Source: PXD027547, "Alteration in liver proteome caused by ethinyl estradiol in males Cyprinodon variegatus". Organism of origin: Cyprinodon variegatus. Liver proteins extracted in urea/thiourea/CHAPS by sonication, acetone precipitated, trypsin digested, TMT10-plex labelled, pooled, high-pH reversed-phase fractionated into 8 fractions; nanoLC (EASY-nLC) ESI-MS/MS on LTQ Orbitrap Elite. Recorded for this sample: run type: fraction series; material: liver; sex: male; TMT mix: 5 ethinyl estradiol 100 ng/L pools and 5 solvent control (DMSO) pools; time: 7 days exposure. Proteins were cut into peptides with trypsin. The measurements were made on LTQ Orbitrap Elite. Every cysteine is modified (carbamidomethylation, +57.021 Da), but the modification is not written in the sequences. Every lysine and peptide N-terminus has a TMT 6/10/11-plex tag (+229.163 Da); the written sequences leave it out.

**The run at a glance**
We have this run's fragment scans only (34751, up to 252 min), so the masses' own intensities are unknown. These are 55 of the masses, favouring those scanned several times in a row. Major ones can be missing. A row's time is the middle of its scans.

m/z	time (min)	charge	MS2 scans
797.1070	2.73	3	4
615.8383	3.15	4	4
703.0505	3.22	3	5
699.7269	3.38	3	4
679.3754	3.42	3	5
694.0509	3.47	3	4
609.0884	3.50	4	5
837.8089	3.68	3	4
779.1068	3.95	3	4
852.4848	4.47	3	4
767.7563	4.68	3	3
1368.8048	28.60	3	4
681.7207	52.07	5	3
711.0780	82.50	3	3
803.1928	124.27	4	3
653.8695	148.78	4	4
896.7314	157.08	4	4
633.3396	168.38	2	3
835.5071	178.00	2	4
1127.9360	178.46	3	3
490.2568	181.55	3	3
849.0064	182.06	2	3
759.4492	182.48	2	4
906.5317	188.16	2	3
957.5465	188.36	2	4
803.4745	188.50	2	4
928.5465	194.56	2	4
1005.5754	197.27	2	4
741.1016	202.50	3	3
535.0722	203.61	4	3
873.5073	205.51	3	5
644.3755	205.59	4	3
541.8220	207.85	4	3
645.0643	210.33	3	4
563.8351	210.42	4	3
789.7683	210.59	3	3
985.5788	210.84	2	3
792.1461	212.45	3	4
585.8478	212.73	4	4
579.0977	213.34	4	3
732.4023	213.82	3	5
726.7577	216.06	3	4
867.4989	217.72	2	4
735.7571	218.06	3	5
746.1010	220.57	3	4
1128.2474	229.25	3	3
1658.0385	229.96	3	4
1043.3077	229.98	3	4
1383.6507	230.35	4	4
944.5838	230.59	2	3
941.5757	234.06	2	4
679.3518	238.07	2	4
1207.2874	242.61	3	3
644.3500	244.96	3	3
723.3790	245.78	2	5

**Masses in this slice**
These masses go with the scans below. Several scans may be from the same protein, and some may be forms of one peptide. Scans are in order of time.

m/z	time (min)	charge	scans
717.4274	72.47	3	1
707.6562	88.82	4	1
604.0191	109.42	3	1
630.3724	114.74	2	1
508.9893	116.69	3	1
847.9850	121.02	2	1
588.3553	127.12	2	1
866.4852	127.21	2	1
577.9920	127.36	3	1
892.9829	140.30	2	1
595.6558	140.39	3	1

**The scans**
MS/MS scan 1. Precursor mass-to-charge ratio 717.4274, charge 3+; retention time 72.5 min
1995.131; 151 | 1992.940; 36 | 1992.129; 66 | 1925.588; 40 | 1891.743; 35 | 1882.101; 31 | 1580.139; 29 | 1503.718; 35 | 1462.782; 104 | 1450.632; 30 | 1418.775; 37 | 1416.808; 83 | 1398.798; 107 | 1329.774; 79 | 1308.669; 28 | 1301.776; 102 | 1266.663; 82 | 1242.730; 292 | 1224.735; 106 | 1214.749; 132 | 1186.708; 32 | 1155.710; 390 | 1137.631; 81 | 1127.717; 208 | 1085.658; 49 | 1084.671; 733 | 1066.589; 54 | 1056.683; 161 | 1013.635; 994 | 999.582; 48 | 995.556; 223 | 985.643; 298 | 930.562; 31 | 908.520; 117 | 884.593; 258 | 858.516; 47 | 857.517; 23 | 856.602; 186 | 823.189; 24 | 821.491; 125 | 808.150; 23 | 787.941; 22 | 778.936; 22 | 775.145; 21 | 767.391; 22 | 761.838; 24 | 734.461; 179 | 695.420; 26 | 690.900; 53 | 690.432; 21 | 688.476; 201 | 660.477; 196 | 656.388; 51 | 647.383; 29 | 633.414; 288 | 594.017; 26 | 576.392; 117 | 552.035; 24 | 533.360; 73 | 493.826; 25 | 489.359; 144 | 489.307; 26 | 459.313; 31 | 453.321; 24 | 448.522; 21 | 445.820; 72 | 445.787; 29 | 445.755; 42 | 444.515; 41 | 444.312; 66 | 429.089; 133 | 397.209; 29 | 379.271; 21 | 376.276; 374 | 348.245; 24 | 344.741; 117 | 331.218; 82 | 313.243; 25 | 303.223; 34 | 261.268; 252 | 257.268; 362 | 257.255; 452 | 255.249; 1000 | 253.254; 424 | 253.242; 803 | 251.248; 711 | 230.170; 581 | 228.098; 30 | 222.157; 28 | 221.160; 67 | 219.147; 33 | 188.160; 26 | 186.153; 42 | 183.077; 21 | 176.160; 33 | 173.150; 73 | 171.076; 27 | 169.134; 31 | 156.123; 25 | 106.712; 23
Fragment annotation: tag ion (230.170) | a1 (303.223) | b1 (331.218) | b2(2+) (344.741) | y1 (376.276) | internal-PVEA (397.209) | y7-18(2+) (445.755) | y2 (489.359) | y3 (576.392) | y4 (633.414) | b9-18(2+) (656.388) | a2 (660.477) | b2 (688.476) | y5 (734.461) | b12-18(2+) (778.936) | b12(2+) (787.941) | y6 (821.491) | a4 (856.602) | b4 (884.593) | y7 (908.520) | a5 (985.643) | y8 (995.556) | b5 (1013.635) | a6 (1056.683) | y9 (1066.589) | b6 (1084.671) | a7 (1127.717) | y10 (1137.631) | b7 (1155.710) | a8 (1214.749) | b8-18 (1224.735) | b8 (1242.730) | y11 (1266.663) | a9 (1301.776) | b9 (1329.774) | b10-18 (1398.798) | b10 (1416.808) | y13 (1462.782)
Peptide candidates: {"TKPVEAASSSTGSIK": "99%"}
From: Cortactin (A0A3Q2DF18)

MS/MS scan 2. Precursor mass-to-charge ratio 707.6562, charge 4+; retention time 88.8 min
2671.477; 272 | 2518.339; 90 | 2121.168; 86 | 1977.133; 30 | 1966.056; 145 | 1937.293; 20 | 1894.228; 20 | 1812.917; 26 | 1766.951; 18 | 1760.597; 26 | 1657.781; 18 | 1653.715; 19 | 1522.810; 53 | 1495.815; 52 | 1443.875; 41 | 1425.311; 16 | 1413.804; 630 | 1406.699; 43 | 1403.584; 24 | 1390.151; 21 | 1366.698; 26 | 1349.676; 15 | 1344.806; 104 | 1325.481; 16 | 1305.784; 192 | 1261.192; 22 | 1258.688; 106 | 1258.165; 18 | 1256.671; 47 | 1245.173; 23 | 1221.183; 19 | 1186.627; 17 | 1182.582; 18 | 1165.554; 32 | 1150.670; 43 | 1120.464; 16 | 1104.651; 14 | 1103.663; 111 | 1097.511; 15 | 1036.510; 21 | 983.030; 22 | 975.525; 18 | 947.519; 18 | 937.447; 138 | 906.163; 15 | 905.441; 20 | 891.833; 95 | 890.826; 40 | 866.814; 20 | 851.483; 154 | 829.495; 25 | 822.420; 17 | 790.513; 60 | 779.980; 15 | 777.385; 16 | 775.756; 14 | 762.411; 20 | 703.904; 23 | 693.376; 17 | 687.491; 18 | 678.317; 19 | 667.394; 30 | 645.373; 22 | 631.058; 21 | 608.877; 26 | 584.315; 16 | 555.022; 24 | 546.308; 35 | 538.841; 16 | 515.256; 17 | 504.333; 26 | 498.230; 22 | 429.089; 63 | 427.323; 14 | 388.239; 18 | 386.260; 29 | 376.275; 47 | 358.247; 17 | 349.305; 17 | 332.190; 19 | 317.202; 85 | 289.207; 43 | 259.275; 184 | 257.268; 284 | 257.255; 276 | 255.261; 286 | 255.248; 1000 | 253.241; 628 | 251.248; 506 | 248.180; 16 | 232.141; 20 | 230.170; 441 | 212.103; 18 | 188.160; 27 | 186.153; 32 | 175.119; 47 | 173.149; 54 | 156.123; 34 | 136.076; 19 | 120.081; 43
Fragment annotation: immonium F (120.081) | immonium Y (136.076) | tag ion (230.170) | a1 (289.207) | b1 (317.202) | y1 (376.275) | b2 (388.239) | y2 (504.333) | b4 (546.308) | y8(3+) (555.022) | y10(3+) (631.058) | y3 (667.394) | b5 (693.376) | b6 (822.420) | y5 (851.483) | b7 (937.447) | b8 (1036.510) | b9 (1165.554) | y7 (1305.784) | b10 (1522.810) | b12 (1977.133)
Peptide candidates: {"SAGTFEDVEKPKPSYQK": "90%"}
From: Cortactin (A0A3Q2DF18)

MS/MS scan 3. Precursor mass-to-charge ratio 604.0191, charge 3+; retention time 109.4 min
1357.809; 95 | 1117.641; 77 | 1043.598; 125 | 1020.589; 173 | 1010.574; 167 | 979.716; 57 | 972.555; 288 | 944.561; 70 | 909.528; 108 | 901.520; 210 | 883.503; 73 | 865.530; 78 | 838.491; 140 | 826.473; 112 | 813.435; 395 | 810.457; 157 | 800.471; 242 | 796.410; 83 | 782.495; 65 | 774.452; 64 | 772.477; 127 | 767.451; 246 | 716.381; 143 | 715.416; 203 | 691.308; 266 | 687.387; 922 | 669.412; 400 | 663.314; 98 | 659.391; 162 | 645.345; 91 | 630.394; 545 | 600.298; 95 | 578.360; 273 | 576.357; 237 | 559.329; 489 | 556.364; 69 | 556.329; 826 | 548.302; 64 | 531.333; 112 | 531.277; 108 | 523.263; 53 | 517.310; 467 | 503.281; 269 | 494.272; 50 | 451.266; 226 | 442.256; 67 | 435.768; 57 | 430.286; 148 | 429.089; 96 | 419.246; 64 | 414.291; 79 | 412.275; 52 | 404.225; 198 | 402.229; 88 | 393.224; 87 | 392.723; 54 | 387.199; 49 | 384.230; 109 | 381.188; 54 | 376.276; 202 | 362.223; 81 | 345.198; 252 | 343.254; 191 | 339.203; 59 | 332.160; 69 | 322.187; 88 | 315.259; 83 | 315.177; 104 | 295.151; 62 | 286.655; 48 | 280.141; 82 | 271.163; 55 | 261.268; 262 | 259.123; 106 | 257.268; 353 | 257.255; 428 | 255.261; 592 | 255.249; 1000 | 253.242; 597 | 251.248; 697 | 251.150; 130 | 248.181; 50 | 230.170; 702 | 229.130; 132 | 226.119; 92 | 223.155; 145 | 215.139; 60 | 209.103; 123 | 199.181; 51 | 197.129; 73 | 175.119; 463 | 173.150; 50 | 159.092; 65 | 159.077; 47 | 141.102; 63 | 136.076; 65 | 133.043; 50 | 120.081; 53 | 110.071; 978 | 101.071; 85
Fragment annotation: immonium Q (101.071) | immonium H (110.071) | y1 (175.119) | y2-17 (229.130) | tag ion (230.170) | internal-AAH (280.141) | a1 (315.259) | internal-AHL (322.187) | b1 (343.254) | internal-TAAH (381.188) | y7(2+) (384.230) | y4-17 (387.199) | internal-AAHL (393.224) | y4 (404.225) | b2-18 (412.275) | b2 (430.286) | internal-HLIS (451.266) | y5 (517.310) | a3 (531.333) | b3 (559.329) | y6 (630.394) | a4 (659.391) | b4 (687.387) | y7 (767.451) | a5 (772.477) | b5 (800.471) | y8 (838.491) | b6-18 (883.503) | b6 (901.520) | y9 (909.528) | a7 (944.561) | b7 (972.555) | y10 (1010.574) | b8 (1043.598)
Peptide candidates: {"LSEQITAAHLISAAR": "99%"}
From: Bifunctional UDP-N-acetylglucosamine 2-epimerase/N-acetylmannosamine kinase (A0A3Q2GPI8)

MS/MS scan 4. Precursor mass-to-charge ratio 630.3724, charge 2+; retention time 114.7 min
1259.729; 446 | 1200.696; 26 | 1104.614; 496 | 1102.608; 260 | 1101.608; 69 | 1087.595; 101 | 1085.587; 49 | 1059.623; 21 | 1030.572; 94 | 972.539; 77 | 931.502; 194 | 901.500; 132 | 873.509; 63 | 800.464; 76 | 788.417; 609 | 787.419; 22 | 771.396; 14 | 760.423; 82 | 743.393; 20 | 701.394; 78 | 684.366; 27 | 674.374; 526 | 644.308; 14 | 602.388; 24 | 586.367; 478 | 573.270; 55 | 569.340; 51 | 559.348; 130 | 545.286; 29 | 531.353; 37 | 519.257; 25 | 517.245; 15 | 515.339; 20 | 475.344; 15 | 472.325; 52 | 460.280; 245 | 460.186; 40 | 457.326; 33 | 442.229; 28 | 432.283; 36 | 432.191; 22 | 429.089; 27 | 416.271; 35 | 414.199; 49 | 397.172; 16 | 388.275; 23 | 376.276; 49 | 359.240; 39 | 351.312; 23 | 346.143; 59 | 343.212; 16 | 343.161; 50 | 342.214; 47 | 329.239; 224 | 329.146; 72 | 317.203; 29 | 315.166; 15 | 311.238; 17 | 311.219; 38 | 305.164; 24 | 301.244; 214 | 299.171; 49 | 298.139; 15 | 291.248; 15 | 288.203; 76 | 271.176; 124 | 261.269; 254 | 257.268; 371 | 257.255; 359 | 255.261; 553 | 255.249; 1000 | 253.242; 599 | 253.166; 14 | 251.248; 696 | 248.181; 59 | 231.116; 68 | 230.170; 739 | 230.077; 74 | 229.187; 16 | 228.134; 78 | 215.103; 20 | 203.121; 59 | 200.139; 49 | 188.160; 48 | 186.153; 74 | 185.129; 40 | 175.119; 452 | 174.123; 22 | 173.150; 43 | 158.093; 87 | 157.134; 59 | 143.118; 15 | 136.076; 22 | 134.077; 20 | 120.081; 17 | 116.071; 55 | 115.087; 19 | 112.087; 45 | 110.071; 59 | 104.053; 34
Fragment annotation: immonium M (104.053) | immonium R-17 (112.087) | y1-17 (158.093) | y1 (175.119) | tag ion (230.170) | y2-17 (271.176) | y2 (288.203) | internal-NLA (299.171) | a1 (301.244) | internal-VDN (329.146) | b1 (329.239) | y3-17 (342.214) | internal-DNL (343.161) | internal-MVD (346.143) | y3 (359.240) | internal-DNLA (414.199) | a2 (432.283) | internal-VDNL (442.229) | internal-MVDN (460.186) | b2 (460.280) | y4 (472.325) | a3 (531.353) | b3 (559.348) | y5-17 (569.340) | y5 (586.367) | b4 (674.374) | y6-17 (684.366) | y6 (701.394) | a5 (760.423) | b5-17 (771.396) | b5 (788.417) | y7 (800.464) | a6 (873.509) | b6 (901.500) | y8 (931.502) | b7 (972.539) | p (1259.729)
Peptide candidates: {"VMVDNLALR": "99%"}
From: Enoyl-CoA hydratase domain-containing protein 3, mitochondrial (A0A3Q2DQE2)

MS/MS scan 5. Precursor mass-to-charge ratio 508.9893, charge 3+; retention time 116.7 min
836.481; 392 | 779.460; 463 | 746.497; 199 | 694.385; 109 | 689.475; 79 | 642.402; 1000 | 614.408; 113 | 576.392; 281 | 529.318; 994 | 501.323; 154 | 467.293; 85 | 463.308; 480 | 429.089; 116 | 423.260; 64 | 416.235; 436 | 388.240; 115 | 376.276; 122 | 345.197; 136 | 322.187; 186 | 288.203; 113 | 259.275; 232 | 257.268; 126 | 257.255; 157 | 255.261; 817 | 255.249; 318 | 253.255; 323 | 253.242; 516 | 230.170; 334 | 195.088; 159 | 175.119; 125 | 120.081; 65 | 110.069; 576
Fragment annotation: immonium H (110.069) | internal-HG (195.088) | tag ion (230.170) | b1 (345.197) | y1 (376.276) | a2 (388.240) | b2 (416.235) | y2 (463.308) | a3 (501.323) | b3 (529.318) | y3 (576.392) | a4 (614.408) | b4 (642.402) | y4 (689.475) | y5 (746.497) | b5 (779.460) | b6 (836.481)
Peptide candidates: {"DALLHGLISK": "99%"}
From: Enoyl-CoA hydratase domain-containing protein 3, mitochondrial (A0A3Q2DQE2)

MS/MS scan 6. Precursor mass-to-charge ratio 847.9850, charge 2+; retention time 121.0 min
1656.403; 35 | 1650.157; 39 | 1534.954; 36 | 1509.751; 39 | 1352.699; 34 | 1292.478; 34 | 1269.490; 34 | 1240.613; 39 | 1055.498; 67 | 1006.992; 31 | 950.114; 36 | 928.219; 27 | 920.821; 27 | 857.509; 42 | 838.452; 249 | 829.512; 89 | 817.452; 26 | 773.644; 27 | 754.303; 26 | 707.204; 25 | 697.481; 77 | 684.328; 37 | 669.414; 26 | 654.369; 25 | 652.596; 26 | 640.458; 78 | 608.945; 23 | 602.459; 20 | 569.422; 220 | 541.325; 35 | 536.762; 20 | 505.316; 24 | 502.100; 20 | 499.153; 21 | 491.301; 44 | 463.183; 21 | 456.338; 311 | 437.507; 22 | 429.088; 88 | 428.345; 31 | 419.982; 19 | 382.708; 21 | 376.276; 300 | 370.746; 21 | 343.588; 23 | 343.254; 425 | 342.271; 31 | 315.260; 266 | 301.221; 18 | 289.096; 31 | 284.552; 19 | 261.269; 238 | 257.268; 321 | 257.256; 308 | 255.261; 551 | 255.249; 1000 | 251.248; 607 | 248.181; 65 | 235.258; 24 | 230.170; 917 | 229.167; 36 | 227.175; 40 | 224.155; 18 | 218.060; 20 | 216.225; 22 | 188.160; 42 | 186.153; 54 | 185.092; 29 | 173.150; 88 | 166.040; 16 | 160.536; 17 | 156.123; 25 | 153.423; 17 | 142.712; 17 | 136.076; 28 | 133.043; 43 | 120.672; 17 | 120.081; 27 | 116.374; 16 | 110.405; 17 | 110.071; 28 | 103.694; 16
Fragment annotation: immonium C(cam) (133.043) | immonium Y (136.076) | tag ion (230.170) | internal-AGC (289.096) | a1 (315.260) | b1 (343.254) | y1 (376.276) | a2 (428.345) | b2 (456.338) | internal-PSYD (463.183) | y2 (491.301) | b3 (569.422) | b4 (640.458) | y3 (654.369) | b5 (697.481) | a6 (829.512) | y5 (838.452) | b6 (857.509) | y7 (1055.498) | y10 (1352.699)
Peptide candidates: {"ILLAGCPSYDK": "99%"}
From: Bifunctional UDP-N-acetylglucosamine 2-epimerase/N-acetylmannosamine kinase (A0A3Q2GPI8)

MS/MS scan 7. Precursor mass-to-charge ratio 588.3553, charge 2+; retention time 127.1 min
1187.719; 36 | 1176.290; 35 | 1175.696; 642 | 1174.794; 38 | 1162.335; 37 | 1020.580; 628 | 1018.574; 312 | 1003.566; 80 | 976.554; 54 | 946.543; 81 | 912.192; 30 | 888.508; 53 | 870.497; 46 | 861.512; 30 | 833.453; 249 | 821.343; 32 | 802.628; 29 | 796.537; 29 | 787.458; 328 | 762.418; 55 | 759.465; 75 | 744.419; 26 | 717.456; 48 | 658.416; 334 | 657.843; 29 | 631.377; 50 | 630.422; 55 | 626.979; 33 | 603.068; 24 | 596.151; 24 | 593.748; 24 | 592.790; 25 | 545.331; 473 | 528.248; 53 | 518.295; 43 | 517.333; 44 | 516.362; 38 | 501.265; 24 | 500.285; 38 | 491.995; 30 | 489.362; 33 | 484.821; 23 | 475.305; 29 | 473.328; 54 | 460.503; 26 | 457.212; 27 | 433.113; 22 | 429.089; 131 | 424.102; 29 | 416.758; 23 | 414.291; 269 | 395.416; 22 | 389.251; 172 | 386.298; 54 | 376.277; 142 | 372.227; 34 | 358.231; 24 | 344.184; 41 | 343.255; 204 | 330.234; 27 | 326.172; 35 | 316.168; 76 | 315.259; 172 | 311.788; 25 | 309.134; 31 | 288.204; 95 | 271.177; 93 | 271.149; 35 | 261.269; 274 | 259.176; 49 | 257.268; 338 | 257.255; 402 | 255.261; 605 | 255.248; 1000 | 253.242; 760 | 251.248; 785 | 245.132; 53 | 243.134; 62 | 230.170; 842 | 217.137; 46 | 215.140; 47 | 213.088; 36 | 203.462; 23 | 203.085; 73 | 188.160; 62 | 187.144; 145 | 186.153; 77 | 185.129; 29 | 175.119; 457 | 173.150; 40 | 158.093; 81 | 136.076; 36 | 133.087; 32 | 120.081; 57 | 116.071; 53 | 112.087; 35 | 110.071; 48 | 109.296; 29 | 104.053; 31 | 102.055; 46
Fragment annotation: immonium E (102.055) | immonium M (104.053) | immonium R-17 (112.087) | y1-17 (158.093) | y1 (175.119) | tag ion (230.170) | y2-17 (271.177) | y2 (288.204) | a1 (315.259) | internal-AML (316.168) | internal-LET-18 (326.172) | b1 (343.255) | internal-LET (344.184) | y3-17 (372.227) | a2 (386.298) | y3 (389.251) | b2 (414.291) | y4-18 (500.285) | y4-17 (501.265) | a3 (517.333) | y4 (518.295) | b3 (545.331) | a4 (630.422) | y5 (631.377) | b4 (658.416) | a5 (759.465) | y6 (762.418) | b5 (787.458) | y7 (833.453) | b6-18 (870.497) | b6 (888.508) | p (1175.696)
Peptide candidates: {"LAMLETIR": "99%"}
From: Enoyl-CoA hydratase domain-containing protein 3, mitochondrial (A0A3Q2DQE2)

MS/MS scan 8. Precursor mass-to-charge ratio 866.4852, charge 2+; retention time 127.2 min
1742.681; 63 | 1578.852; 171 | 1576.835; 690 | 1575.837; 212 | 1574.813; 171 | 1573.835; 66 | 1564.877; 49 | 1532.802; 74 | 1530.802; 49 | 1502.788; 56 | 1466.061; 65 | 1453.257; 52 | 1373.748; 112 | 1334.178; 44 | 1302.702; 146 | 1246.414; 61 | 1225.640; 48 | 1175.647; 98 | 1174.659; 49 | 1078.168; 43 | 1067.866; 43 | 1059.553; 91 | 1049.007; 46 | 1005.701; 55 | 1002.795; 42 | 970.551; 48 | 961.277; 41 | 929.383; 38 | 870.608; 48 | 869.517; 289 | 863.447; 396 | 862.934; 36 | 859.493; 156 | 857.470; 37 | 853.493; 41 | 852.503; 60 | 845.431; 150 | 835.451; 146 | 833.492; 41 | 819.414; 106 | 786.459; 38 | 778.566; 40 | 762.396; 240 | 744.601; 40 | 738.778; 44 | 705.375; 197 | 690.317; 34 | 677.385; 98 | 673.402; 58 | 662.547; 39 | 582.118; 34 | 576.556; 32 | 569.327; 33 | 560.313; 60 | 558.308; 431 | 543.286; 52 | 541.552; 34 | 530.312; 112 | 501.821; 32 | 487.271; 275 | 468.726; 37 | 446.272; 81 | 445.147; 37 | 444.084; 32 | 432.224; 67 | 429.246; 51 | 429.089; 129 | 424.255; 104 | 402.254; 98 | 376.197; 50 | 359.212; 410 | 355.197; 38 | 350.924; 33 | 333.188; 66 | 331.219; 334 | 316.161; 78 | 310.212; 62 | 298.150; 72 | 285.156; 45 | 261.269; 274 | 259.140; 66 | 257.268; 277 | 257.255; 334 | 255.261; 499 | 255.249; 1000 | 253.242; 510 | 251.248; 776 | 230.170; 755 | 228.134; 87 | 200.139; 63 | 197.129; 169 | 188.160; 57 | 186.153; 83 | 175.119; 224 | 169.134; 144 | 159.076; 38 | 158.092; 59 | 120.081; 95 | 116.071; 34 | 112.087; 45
Fragment annotation: immonium R-17 (112.087) | immonium F (120.081) | y1-17 (158.092) | y1 (175.119) | tag ion (230.170) | y2-17 (259.140) | internal-NLG (285.156) | internal-PVI (310.212) | y3-17 (316.161) | a1 (331.219) | y3 (333.188) | internal-GTPV (355.197) | b1 (359.212) | a2 (402.254) | internal-PVIN (424.255) | y4-17 (429.246) | y4 (446.272) | b3 (487.271) | a4 (530.312) | y5-17 (543.286) | b4 (558.308) | y5 (560.313) | y6 (673.402) | a5 (677.385) | b5 (705.375) | b6 (762.396) | a7 (835.451) | b7-18 (845.431) | y8-17 (852.503) | p-18(2+) (857.470) | b7 (863.447) | y8 (869.517) | b9 (1059.553) | y11 (1174.659) | y13 (1302.702) | y14 (1373.748)
Peptide candidates: {"EAGAFGTPVINLGTR": "99%"}
From: Bifunctional UDP-N-acetylglucosamine 2-epimerase/N-acetylmannosamine kinase (A0A3Q2GPI8)

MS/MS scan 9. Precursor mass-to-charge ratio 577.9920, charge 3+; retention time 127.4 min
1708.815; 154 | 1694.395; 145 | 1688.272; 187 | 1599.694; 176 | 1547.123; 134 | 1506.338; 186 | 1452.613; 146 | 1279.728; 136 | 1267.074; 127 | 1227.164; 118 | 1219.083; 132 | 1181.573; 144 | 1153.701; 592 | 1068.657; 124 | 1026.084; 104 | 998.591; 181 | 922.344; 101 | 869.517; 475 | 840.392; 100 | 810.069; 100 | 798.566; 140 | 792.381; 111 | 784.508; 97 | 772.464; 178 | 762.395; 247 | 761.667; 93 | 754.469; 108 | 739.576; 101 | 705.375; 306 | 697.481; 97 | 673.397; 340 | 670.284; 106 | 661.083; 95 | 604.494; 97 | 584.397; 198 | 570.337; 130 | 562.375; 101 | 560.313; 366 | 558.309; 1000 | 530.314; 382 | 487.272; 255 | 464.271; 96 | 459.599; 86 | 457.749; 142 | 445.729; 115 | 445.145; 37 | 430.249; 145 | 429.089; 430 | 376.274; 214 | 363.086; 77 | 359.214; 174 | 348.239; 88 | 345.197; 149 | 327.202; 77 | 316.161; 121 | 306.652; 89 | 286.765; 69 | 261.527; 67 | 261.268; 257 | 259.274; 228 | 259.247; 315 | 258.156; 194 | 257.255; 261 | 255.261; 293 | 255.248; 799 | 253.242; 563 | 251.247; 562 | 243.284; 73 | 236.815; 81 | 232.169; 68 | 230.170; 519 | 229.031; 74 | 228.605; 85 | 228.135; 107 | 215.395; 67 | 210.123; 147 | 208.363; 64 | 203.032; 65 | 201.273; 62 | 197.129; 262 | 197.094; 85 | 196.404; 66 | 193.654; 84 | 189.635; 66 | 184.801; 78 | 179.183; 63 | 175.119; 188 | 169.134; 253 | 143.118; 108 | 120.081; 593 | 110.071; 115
Same neutral mass as scan 8, in a different charge state and at about the same time. Recurring here: scan 8's b3, b4, b5, b6, y1, y5, y6 and y8.
Fragment annotation: immonium F (120.081) | y1 (175.119) | tag ion (230.170) | y2-18 (258.156) | y3-17 (316.161) | internal-VIN (327.202) | b1 (359.214) | b2 (430.249) | b3 (487.272) | a4 (530.314) | b4 (558.309) | y5 (560.313) | y6 (673.397) | b5 (705.375) | b6 (762.395) | y7 (772.464) | y8 (869.517)
Peptide candidates: {"EAGAFGTPVINLGTR": "99%"}
From: Bifunctional UDP-N-acetylglucosamine 2-epimerase/N-acetylmannosamine kinase (A0A3Q2GPI8)

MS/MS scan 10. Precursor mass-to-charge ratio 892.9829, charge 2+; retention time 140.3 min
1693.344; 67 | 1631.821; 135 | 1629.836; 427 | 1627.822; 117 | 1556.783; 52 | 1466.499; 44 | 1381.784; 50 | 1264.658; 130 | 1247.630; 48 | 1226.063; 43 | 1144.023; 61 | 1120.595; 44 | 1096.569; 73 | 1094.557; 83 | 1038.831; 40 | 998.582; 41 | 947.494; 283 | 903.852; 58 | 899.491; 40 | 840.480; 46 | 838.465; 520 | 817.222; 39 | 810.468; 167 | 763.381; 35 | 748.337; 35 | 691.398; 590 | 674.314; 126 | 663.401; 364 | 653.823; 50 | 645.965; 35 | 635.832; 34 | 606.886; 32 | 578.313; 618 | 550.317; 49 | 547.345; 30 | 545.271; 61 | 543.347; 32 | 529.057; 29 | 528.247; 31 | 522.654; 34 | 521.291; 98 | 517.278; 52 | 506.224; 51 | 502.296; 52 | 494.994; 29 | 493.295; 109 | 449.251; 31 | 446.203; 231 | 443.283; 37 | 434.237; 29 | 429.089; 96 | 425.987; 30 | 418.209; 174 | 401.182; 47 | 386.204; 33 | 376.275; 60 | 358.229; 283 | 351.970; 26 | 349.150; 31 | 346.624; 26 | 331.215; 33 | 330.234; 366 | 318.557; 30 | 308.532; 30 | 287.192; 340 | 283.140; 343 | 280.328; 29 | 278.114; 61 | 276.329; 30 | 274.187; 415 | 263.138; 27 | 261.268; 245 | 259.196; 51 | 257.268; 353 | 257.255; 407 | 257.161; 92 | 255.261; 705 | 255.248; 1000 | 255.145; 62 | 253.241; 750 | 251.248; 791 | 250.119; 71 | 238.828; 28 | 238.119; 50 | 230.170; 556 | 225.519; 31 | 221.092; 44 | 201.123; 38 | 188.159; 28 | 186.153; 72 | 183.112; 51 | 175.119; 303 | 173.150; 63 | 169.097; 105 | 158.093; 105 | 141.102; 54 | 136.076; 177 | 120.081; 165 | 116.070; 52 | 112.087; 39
Fragment annotation: immonium R-17 (112.087) | immonium F (120.081) | immonium Y (136.076) | y1-17 (158.093) | y1 (175.119) | tag ion (230.170) | y2-17 (257.161) | a1 (259.196) | y2 (274.187) | internal-PAN (283.140) | b1 (287.192) | a2 (330.234) | internal-ANY (349.150) | b2 (358.229) | y3-17 (386.204) | internal-PANY (446.203) | a3 (493.295) | y4 (502.296) | internal-NYVE (506.224) | b3 (521.291) | internal-PANYV (545.271) | a4 (550.317) | b4 (578.313) | a5 (663.401) | internal-PANYVE (674.314) | b5 (691.398) | a6 (810.468) | b6 (838.465) | y8 (947.494) | y9 (1094.557) | b9 (1120.595) | y11-17 (1247.630) | y11 (1264.658)
Peptide candidates: {"GAYGLFPANYVEVR": "99%"}
From: Cortactin (A0A3Q2DF18)

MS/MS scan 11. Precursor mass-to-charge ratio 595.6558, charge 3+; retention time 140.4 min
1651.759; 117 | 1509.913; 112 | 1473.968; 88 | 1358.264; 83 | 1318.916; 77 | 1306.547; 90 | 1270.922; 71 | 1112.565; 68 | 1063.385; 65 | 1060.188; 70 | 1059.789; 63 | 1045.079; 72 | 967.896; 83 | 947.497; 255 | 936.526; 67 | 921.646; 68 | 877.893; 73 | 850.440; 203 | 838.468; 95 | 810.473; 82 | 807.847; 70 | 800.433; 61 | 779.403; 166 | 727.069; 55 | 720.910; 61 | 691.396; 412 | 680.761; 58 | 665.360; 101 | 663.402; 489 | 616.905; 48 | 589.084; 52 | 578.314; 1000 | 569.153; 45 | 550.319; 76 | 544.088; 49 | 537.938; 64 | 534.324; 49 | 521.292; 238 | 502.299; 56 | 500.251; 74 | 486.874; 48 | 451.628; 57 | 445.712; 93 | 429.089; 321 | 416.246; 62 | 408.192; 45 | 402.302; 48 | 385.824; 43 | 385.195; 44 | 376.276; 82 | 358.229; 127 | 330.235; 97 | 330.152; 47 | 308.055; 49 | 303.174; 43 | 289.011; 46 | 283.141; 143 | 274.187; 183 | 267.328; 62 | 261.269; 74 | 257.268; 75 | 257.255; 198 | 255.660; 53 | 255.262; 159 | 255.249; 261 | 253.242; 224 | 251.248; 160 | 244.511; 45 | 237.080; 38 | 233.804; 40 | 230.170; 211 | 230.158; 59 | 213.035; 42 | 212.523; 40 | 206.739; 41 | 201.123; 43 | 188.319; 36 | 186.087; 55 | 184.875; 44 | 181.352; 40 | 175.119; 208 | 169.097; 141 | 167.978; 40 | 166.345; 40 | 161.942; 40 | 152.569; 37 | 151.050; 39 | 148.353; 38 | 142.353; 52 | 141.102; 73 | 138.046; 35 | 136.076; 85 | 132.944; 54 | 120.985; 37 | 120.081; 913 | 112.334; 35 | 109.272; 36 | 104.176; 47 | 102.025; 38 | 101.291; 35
Same neutral mass as scan 10, in a different charge state and at about the same time. Shared peaks include scan 10's b3, b4, b5, b6, y1, y2, y4 and y8.
Fragment annotation: immonium F (120.081) | immonium Y (136.076) | y1 (175.119) | tag ion (230.170) | y2 (274.187) | internal-PAN (283.141) | a2 (330.235) | b2 (358.229) | y4 (502.299) | b3 (521.292) | a4 (550.319) | b4 (578.314) | a5 (663.402) | y5 (665.360) | b5 (691.396) | y6 (779.403) | a6 (810.473) | b6 (838.468) | y7 (850.440) | y8 (947.497)
Peptide candidates: {"GAYGLFPANYVEVR": "99%"}
From: Cortactin (A0A3Q2DF18)

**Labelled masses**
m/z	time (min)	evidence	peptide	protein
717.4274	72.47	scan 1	TKPVEAASSSTGSIK	Cortactin (A0A3Q2DF18)
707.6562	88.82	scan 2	SAGTFEDVEKPKPSYQK	Cortactin (A0A3Q2DF18)
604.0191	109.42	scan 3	LSEQITAAHLISAAR	Bifunctional UDP-N-acetylglucosamine 2-epimerase/N-acetylmannosamine kinase (A0A3Q2GPI8)
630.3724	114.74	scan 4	VMVDNLALR	Enoyl-CoA hydratase domain-containing protein 3, mitochondrial (A0A3Q2DQE2)
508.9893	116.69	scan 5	DALLHGLISK	Enoyl-CoA hydratase domain-containing protein 3, mitochondrial (A0A3Q2DQE2)
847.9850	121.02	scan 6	ILLAGCPSYDK	Bifunctional UDP-N-acetylglucosamine 2-epimerase/N-acetylmannosamine kinase (A0A3Q2GPI8)
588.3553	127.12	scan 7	LAMLETIR	Enoyl-CoA hydratase domain-containing protein 3, mitochondrial (A0A3Q2DQE2)
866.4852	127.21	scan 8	EAGAFGTPVINLGTR	Bifunctional UDP-N-acetylglucosamine 2-epimerase/N-acetylmannosamine kinase (A0A3Q2GPI8)
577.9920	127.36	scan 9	EAGAFGTPVINLGTR	Bifunctional UDP-N-acetylglucosamine 2-epimerase/N-acetylmannosamine kinase (A0A3Q2GPI8)
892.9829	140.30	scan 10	GAYGLFPANYVEVR	Cortactin (A0A3Q2DF18)
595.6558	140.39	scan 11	GAYGLFPANYVEVR	Cortactin (A0A3Q2DF18)

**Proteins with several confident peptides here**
- Scans 1, 2, 10 and 11: 3 peptides of Cortactin (A0A3Q2DF18). These scans cover residues 313-344 and 458-471 of its 472 residues.
- Scans 3, 6, 8 and 9: 3 peptides of Bifunctional UDP-N-acetylglucosamine 2-epimerase/N-acetylmannosamine kinase (A0A3Q2GPI8). These scans cover residues 211-221, 341-355 and 652-666 of its 756 residues.
- Scans 4, 5 and 7: 3 peptides of Enoyl-CoA hydratase domain-containing protein 3, mitochondrial (A0A3Q2DQE2). These scans cover residues 60-67, 201-210 and 261-269 of its 295 residues.